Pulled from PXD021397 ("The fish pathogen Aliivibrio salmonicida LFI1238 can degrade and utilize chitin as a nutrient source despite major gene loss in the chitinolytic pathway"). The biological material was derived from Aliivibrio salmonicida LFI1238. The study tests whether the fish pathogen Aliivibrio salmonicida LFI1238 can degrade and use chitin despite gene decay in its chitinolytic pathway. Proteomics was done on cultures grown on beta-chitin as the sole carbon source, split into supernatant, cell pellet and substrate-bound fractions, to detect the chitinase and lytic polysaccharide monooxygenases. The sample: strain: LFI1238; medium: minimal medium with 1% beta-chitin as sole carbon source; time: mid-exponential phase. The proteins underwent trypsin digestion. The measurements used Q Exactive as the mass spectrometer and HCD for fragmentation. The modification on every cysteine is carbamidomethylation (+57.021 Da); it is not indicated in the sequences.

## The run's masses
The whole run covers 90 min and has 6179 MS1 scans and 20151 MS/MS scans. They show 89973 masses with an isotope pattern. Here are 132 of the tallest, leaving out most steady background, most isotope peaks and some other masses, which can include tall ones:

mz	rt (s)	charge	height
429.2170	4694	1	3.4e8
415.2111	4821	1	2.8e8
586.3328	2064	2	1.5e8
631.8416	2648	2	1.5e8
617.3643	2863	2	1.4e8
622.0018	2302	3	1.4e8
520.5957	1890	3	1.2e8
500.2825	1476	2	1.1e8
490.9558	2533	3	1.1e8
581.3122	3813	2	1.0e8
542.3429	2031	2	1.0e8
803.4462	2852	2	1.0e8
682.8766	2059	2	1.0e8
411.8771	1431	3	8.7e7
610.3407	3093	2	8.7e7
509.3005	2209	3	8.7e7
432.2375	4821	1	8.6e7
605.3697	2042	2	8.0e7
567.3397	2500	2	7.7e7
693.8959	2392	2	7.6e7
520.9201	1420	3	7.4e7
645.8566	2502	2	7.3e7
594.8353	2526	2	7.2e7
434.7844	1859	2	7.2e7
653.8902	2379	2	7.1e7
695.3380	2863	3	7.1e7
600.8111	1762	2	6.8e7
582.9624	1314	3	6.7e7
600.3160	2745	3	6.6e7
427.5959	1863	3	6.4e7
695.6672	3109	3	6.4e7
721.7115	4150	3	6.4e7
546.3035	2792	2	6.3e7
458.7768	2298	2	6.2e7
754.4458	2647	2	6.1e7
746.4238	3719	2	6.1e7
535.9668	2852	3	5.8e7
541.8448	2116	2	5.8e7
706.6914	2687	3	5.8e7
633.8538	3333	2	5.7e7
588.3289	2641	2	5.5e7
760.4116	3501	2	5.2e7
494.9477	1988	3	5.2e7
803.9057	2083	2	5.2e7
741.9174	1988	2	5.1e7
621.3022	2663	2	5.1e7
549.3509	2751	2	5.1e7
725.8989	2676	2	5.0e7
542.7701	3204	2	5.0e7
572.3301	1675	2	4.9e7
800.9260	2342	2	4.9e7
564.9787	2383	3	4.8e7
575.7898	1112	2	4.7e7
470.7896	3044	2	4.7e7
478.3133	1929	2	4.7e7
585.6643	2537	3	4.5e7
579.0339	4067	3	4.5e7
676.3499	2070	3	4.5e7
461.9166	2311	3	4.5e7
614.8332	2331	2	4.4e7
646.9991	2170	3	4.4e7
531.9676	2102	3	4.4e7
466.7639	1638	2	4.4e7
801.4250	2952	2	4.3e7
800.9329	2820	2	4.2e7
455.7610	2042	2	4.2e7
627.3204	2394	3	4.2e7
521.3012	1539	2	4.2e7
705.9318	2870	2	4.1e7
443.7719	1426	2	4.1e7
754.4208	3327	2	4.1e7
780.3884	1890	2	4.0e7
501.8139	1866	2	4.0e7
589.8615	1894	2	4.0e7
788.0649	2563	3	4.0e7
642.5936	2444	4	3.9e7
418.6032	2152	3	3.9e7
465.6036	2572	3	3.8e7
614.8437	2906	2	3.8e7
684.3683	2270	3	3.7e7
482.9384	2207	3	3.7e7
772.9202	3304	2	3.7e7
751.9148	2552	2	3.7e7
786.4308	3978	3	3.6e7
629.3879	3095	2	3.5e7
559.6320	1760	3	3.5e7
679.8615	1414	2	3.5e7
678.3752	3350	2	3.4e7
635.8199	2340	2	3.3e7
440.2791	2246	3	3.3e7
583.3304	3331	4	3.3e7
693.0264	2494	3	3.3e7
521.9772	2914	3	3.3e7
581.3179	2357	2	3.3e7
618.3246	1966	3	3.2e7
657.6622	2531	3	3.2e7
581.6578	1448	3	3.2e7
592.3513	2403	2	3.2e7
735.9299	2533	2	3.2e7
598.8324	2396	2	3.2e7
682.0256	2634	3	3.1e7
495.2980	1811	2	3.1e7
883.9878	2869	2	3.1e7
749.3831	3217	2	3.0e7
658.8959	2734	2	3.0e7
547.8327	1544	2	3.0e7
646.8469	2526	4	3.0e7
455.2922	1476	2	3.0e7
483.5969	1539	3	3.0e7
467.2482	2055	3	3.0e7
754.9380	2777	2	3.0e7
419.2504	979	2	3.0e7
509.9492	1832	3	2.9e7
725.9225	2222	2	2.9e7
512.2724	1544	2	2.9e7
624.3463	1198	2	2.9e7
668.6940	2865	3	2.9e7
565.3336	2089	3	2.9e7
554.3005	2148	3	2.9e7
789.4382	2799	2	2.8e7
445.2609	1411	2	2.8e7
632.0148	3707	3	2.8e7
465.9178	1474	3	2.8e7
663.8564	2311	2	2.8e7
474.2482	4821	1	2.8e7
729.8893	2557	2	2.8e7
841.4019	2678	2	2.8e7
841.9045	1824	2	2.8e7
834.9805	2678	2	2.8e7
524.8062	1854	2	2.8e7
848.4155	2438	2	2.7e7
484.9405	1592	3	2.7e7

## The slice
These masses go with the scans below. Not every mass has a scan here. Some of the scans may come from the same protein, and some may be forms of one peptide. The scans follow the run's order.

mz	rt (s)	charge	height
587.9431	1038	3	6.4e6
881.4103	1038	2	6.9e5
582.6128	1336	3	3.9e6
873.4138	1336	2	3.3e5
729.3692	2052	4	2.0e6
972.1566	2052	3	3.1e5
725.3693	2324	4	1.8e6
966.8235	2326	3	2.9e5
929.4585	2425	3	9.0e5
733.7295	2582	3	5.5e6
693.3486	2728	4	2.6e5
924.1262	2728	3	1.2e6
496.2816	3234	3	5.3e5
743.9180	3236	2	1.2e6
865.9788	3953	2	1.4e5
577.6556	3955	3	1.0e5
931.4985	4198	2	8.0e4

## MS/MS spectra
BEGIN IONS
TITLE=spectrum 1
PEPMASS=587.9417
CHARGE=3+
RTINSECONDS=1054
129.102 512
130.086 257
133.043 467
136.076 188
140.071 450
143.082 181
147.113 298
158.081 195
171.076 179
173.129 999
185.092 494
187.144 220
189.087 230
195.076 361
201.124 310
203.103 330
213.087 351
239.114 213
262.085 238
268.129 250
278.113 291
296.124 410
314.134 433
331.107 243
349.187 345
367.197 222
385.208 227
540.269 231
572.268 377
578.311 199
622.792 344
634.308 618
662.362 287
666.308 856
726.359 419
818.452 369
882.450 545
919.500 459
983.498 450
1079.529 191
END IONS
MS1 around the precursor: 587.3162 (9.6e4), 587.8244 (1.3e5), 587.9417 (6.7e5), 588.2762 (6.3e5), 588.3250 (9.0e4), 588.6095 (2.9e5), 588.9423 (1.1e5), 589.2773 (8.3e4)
Possible peptides:
#1 ETTVSTCTGVEM[Oxidation]FRK (0.99)
Source protein: Elongation factor Tu (tuf, B6ENS0)
Peak assignments:
  129.102 y1-H2O
  130.086 y1-NH3
  133.043 imm(C(cam))
  147.113 y1
  203.103 a2
  213.087 b2-H2O
  314.134 b3-H2O
  540.269 y9-CH4SO(2+)
  572.268 y9(2+)
  622.792 y10(2+)
  634.308 y11-CH4SO(2+)
  662.362 y5-CH4SO
  666.308 y11(2+)
  726.359 y5
  818.452 y7-CH4SO
  882.450 y7
  919.500 y8-CH4SO
  983.498 y8
  1079.529 y9-CH4SO

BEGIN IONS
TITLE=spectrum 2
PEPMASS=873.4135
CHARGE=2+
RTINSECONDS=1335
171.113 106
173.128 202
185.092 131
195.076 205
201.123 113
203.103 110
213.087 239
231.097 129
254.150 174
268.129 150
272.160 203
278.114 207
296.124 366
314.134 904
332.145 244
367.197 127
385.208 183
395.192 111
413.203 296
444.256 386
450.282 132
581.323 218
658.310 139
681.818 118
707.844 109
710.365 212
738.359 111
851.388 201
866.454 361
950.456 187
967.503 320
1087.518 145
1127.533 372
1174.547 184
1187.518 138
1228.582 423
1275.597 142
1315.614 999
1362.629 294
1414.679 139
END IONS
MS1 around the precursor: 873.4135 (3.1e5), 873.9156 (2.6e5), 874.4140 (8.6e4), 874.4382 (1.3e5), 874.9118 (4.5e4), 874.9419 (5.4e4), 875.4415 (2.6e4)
Against scan 1, this peptide measures about 15.99 Da lighter. Moved by the same mass, divided by the ion's charge: that scan's y5 to 710.365, y7 to 866.454, y8 to 967.503, y11(2+) to 658.310.
Possible peptides:
#1 ETTVSTCTGVEMFRK (0.99)
Source protein: Elongation factor Tu (tuf, B6ENS0)
Peak assignments:
  173.128 internal TV-CO
  201.123 internal TV
  203.103 a2
  213.087 b2-H2O
  231.097 b2
  314.134 b3-H2O
  332.145 b3
  413.203 b4-H2O
  450.282 y3
  581.323 y4
  658.310 y11(2+)
  707.844 y12(2+)
  710.365 y5
  866.454 y7
  967.503 y8
  1127.533 y9
  1228.582 y10
  1315.614 y11
  1414.679 y12
Likely interfering peptide: GITISTSHVEYDTPAR/2 at m/z 873.94, with b2 171.113, b3 272.160, y4 444.256, y7 851.388, y8 950.456, y9 1087.518, y10 1174.547, y11 1275.597, y12 1362.629

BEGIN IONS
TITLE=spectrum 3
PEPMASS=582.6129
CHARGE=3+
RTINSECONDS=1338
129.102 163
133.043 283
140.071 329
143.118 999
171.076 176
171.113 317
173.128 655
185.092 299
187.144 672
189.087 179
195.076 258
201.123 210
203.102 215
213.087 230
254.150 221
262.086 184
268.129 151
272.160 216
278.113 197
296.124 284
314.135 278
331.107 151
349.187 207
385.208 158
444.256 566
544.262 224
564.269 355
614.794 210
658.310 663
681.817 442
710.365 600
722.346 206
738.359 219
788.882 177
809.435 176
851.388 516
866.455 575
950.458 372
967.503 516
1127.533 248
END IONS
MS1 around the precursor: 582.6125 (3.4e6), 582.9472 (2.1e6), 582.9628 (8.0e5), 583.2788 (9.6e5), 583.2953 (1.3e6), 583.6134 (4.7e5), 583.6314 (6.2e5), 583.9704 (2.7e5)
The same neutral mass as scan 2, in a different charge state and at about the same time. Shared peaks include that scan's y5, y7, y8, y9 and y11(2+).
Possible peptides:
#1 ETTVSTCTGVEMFRK (0.99)
Source protein: Elongation factor Tu (tuf, B6ENS0)
Peak assignments:
  129.102 y1-H2O
  133.043 imm(C(cam))
  203.102 a2
  213.087 b2-H2O
  314.135 b3-H2O
  564.269 y9(2+)
  614.794 y10(2+)
  658.310 y11(2+)
  710.365 y5
  809.435 y6
  866.455 y7
  967.503 y8
  1127.533 y9
Likely interfering peptide: GITISTSHVEYDTPAR/3 at m/z 582.96, with b2 171.113, b3 272.160, y4 444.256, y6 722.346, y7 851.388, y8 950.458

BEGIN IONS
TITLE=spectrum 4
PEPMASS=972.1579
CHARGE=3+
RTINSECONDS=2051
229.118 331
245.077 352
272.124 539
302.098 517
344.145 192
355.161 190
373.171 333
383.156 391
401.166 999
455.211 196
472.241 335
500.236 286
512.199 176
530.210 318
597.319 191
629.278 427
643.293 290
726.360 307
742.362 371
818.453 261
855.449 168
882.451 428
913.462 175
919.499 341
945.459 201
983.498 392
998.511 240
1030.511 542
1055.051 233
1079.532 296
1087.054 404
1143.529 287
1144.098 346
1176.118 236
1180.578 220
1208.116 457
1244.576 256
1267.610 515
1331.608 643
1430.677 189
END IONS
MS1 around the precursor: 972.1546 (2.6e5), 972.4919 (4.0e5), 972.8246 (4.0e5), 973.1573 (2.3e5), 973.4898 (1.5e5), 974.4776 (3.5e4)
Compared with scan 1, this peptide measures about 1152.65 Da heavier. Recurring here: that scan's y5, y7 and y8.
Possible peptides:
#1 VGDEVEIIGIKETTVSTCTGVEM[Oxidation]FRK (0.99)
Source protein: Elongation factor Tu (tuf, B6ENS0)
Peak assignments:
  229.118 internal EV
  245.077 internal DE
  272.124 b3
  302.098 internal GDE
  344.145 internal DEV
  373.171 a4
  383.156 b4-H2O
  401.166 b4
  472.241 a5
  500.236 b5
  597.319 y4
  629.278 b6
  726.360 y5
  742.362 b7
  818.453 y7-CH4SO
  855.449 b8
  882.451 y7
  913.462 y16-CH4SO(2+)
  919.499 y8-CH4SO
  945.459 y16(2+)
  983.498 y8
  998.511 y18-CH4SO(2+)
  1030.511 y18(2+)
  1055.051 y19-CH4SO(2+)
  1079.532 y9-CH4SO
  1087.054 y19(2+)
  1143.529 y9
  1176.118 y21-CH4SO(2+)
  1180.578 y10-CH4SO
  1208.116 y21(2+)
  1244.576 y10
  1267.610 y11-CH4SO
  1331.608 y11
  1430.677 y12

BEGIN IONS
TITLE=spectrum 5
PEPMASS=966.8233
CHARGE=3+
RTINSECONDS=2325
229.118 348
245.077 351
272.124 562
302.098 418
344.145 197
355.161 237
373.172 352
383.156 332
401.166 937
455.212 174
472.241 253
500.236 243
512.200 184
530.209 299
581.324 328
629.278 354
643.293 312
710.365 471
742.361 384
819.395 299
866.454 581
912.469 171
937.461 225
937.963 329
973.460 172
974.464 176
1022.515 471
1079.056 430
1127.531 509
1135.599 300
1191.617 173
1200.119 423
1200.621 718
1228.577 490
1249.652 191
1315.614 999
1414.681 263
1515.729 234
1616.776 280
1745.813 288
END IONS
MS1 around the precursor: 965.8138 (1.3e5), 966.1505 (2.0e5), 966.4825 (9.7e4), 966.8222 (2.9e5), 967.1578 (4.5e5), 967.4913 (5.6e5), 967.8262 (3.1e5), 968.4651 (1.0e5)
Against scan 4, the neutral mass is about 16.00 Da lighter. Recurring here: scan 4's b3, b4, b5, b6 and b7. Shifted by that mass: scan 4's y4 to 581.324, y5 to 710.365, y7 to 866.454, y9 to 1127.531, y10 to 1228.577.
Possible peptides:
#1 VGDEVEIIGIKETTVSTCTGVEMFRK (0.99)
Source protein: Elongation factor Tu (tuf, B6ENS0)
Peak assignments:
  229.118 internal EV
  245.077 internal DE
  272.124 b3
  302.098 internal GDE
  344.145 internal DEV
  373.172 a4
  383.156 b4-H2O
  401.166 b4
  472.241 a5
  500.236 b5
  581.324 y4
  629.278 b6
  710.365 y5
  742.361 b7
  866.454 y7
  912.469 b9
  937.461 y16(2+)
  937.963 y16(2+)+i
  1022.515 y18(2+)
  1079.056 y19(2+)
  1127.531 y9
  1135.599 y20(2+)
  1200.119 y21(2+)
  1200.621 y21(2+)+i
  1228.577 y10
  1249.652 y22(2+)
  1315.614 y11
  1414.681 y12
  1515.729 y13
  1616.776 y14
  1745.813 y15

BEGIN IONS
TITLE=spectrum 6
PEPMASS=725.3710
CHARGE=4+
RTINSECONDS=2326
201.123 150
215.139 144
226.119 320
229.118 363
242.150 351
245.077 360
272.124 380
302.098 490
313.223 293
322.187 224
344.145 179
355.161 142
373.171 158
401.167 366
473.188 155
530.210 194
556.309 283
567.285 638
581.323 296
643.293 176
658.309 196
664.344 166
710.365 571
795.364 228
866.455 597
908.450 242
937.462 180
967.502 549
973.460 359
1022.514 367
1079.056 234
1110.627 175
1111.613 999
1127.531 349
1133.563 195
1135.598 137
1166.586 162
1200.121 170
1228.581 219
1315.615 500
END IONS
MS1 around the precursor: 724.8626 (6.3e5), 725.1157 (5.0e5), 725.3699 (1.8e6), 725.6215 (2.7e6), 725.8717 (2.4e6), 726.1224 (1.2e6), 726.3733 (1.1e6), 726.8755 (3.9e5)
The same neutral mass as scan 5, at another charge and at about the same time. Shared peaks include scan 5's y9, y10, y11, y16(2+), y18(2+), y19(2+), y20(2+) and y21(2+).
Possible peptides:
#1 VGDEVEIIGIKETTVSTCTGVEMFRK (0.99)
Source protein: Elongation factor Tu (tuf, B6ENS0)
Peak assignments:
  201.123 internal TV
  229.118 internal EV
  245.077 internal DE
  272.124 b3
  302.098 internal GDE
  344.145 internal DEV
  373.171 a4
  401.167 b4
  473.188 internal DEVE
  581.323 y4
  658.309 y11(2+)
  710.365 y5
  866.455 y7
  937.462 y16(2+)
  967.502 y8
  1022.514 y18(2+)
  1079.056 y19(2+)
  1127.531 y9
  1135.598 y20(2+)
  1200.121 y21(2+)
  1228.581 y10
  1315.615 y11

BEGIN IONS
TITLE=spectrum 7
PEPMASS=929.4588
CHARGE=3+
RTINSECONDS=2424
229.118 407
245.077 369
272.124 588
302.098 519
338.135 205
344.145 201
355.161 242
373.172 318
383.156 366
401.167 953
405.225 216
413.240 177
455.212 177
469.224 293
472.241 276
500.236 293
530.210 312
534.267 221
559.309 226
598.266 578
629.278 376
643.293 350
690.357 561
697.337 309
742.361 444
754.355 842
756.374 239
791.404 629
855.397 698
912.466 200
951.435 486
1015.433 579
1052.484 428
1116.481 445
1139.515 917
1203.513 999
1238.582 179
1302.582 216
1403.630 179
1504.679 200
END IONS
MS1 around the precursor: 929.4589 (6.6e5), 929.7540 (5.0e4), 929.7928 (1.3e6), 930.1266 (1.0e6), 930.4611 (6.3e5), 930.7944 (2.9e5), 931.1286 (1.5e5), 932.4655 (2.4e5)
Against scan 4, this peptide measures about 128.10 Da lighter. Recurring here: that scan's b3, b4, b5, b6 and b7. Moved by the same mass: scan 4's y4 to 469.224 (y3 here), y5 to 598.266 (y4 here), y7 to 754.355 (y6 here), y8 to 855.397 (y7 here), y9 to 1015.433 (y8 here).
Possible peptides:
#1 VGDEVEIIGIKETTVSTCTGVEM[Oxidation]FR (0.99)
Source protein: Elongation factor Tu (tuf, B6ENS0)
Peak assignments:
  229.118 internal EV
  245.077 internal DE
  272.124 b3
  302.098 internal GDE
  344.145 internal DEV
  373.172 a4
  383.156 b4-H2O
  401.167 b4
  405.225 y3-CH4SO
  413.240 internal EIIG
  469.224 y3
  472.241 a5
  500.236 b5
  534.267 y4-CH4SO
  598.266 y4
  629.278 b6
  690.357 y6-CH4SO
  697.337 y5
  742.361 b7
  754.355 y6
  791.404 y7-CH4SO
  855.397 y7
  912.466 b9
  951.435 y8-CH4SO
  1015.433 y8
  1052.484 y9-CH4SO
  1116.481 y9
  1139.515 y10-CH4SO
  1203.513 y10
  1238.582 y11-CH4SO
  1302.582 y11
  1403.630 y12
  1504.679 y13

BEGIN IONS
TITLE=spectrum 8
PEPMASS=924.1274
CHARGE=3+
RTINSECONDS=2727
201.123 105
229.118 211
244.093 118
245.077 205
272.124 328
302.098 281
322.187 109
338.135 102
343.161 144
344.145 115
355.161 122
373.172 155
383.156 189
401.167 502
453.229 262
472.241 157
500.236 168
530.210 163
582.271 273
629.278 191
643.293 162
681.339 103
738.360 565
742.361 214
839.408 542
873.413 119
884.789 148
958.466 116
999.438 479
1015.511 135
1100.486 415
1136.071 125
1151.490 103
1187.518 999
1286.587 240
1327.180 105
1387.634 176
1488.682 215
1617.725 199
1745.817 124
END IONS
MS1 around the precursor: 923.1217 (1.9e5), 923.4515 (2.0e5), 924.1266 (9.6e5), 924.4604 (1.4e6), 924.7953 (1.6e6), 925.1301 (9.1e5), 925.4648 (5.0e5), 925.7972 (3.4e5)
Relative to scan 7, this peptide measures about 15.99 Da lighter. The peaks in common include scan 7's b3, b4, b5, b6 and b7. Moved by the same mass: that scan's y3 to 453.229, y4 to 582.271, y5 to 681.339, y6 to 738.360, y7 to 839.408.
Possible peptides:
#1 VGDEVEIIGIKETTVSTCTGVEMFR (0.99)
Source protein: Elongation factor Tu (tuf, B6ENS0)
Peak assignments:
  201.123 internal TV
  229.118 internal EV
  245.077 internal DE
  272.124 b3
  302.098 internal GDE
  322.187 y2
  344.145 internal DEV
  373.172 a4
  383.156 b4-H2O
  401.167 b4
  453.229 y3
  472.241 a5
  500.236 b5
  582.271 y4
  629.278 b6
  681.339 y5
  738.360 y6
  742.361 b7
  839.408 y7
  873.413 y15(2+)
  958.466 y17(2+)
  999.438 y8
  1100.486 y9
  1136.071 y20(2+)
  1187.518 y10
  1286.587 y11
  1387.634 y12
  1488.682 y13
  1617.725 y14
  1745.817 y15

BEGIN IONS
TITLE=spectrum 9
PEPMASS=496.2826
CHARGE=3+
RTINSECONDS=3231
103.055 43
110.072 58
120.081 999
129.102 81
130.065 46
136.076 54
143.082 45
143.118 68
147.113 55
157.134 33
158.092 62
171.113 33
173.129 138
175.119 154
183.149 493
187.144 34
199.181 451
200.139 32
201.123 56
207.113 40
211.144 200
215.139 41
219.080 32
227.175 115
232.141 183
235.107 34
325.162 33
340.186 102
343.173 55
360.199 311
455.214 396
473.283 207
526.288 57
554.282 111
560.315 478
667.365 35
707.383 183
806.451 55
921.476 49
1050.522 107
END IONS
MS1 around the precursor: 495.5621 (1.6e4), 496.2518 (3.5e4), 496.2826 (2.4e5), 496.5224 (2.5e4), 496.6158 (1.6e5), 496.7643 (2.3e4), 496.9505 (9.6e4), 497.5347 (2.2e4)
Possible peptides:
#1 LLPIEDVFSIQGR (0.99)
Source protein: Elongation factor Tu (tuf, B6ENS0)
Peak assignments:
  120.081 imm(F)
  158.092 y1-NH3
  173.129 internal SI-CO
  175.119 y1
  183.149 internal LP-CO
  199.181 a2
  201.123 internal SI
  207.113 internal FS-CO
  211.144 internal LP
  227.175 b2
  232.141 y2
  235.107 internal FS
  340.186 internal PIE
  343.173 y3-NH3
  360.199 y3
  455.214 internal PIED
  473.283 y4
  554.282 internal PIEDV
  560.315 y5
  707.383 y6
  806.451 y7
  921.476 y8
  1050.522 y9

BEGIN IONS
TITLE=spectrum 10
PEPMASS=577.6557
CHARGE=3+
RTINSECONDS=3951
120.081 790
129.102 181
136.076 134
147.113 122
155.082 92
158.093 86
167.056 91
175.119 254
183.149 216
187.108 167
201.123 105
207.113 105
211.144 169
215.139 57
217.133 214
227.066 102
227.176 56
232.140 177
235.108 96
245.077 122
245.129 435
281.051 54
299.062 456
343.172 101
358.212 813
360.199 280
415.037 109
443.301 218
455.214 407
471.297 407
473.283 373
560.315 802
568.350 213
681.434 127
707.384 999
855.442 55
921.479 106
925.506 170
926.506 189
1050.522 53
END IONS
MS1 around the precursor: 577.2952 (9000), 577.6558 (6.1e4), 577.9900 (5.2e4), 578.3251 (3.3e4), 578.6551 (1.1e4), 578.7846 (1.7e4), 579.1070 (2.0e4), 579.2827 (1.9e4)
Relative to scan 9, this peptide measures about 244.12 Da heavier. The peaks in common include scan 9's y1, y2, y3, y4, y5, y6, y8 and y9. Shifted by that mass: that scan's b2 to 471.297 (b4 here).
Possible peptides:
#1 PFLLPIEDVFSIQGR (0.99)
Source protein: Elongation factor Tu (tuf, B6ENS0)
Peak assignments:
  120.081 imm(F)
  158.093 y1-NH3
  175.119 y1
  183.149 internal LP-CO
  201.123 internal SI
  207.113 internal FS-CO
  211.144 internal LP
  217.133 a2
  227.066 internal ED-H2O
  227.176 internal LL
  232.140 y2
  235.108 internal FS
  245.077 internal ED
  245.129 b2
  343.172 y3-NH3
  358.212 b3
  360.199 y3
  443.301 a4
  455.214 internal PIED
  471.297 b4
  473.283 y4
  560.315 y5
  568.350 b5
  681.434 b6
  707.384 y6
  921.479 y8
  925.506 b8
  926.506 b8+i
  1050.522 y9

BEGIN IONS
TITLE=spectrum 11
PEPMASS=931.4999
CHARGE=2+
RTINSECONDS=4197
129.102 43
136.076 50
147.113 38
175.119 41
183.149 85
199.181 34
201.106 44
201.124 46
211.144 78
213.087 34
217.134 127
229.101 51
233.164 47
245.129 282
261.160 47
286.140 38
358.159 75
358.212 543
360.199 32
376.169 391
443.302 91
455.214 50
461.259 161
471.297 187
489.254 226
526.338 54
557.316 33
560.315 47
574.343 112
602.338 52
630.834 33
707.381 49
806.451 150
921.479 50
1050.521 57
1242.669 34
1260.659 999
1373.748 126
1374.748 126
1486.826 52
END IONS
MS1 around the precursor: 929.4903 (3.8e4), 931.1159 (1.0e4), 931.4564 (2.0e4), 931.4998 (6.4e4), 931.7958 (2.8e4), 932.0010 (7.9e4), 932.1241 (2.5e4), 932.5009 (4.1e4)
Relative to scan 10, this peptide measures about 131.04 Da heavier. Recurring here: scan 10's y1, y3, y5, y6, y8 and y9. Moved by the same mass: that scan's b2 to 376.169 (b3 here), b3 to 489.254 (b4 here), b4 to 602.338 (b5 here).
Possible peptides:
#1 MPFLLPIEDVFSIQGR (0.99)
Source protein: Elongation factor Tu (tuf, B6ENS0)
Peak assignments:
  175.119 y1
  183.149 internal LP-CO
  201.106 a2
  201.124 internal SI
  211.144 internal LP
  217.134 internal PF-CO
  229.101 b2
  233.164 internal FL-CO
  245.129 internal PF
  261.160 internal FL
  358.159 b3-H2O
  358.212 internal PFL
  360.199 y3
  376.169 b3
  455.214 internal PIED
  461.259 a4
  471.297 internal PFLL
  489.254 b4
  560.315 y5
  574.343 a5
  602.338 b5
  630.834 y11(2+)
  707.381 y6
  806.451 y7
  921.479 y8
  1050.521 y9
  1260.659 y11
  1373.748 y12
  1374.748 y12+i
  1486.826 y13

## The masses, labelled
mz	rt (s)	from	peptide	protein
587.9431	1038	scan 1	ETTVSTCTGVEM[Oxidation]FRK	tuf
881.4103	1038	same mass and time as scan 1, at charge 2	ETTVSTCTGVEM[Oxidation]FRK	tuf
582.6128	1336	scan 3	ETTVSTCTGVEMFRK	tuf
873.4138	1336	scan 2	ETTVSTCTGVEMFRK	tuf
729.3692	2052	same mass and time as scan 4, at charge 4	VGDEVEIIGIKETTVSTCTGVEM[Oxidation]FRK	tuf
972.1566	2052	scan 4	VGDEVEIIGIKETTVSTCTGVEM[Oxidation]FRK	tuf
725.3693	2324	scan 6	VGDEVEIIGIKETTVSTCTGVEMFRK	tuf
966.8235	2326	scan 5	VGDEVEIIGIKETTVSTCTGVEMFRK	tuf
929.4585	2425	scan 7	VGDEVEIIGIKETTVSTCTGVEM[Oxidation]FR	tuf
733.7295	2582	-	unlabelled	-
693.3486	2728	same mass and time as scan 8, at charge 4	VGDEVEIIGIKETTVSTCTGVEMFR	tuf
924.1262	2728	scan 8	VGDEVEIIGIKETTVSTCTGVEMFR	tuf
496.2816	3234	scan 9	LLPIEDVFSIQGR	tuf
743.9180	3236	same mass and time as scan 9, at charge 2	LLPIEDVFSIQGR	tuf
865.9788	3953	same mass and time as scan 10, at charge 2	PFLLPIEDVFSIQGR	tuf
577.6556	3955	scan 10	PFLLPIEDVFSIQGR	tuf
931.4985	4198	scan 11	MPFLLPIEDVFSIQGR	tuf

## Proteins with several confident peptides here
- Scans 1, 2, 3, 4, 5, 6, 7, 8, 9, 10 and 11: 6 peptides of Elongation factor Tu (tuf, B6ENS0). These scans cover residues 209-224 and 239-264 of its 394 residues.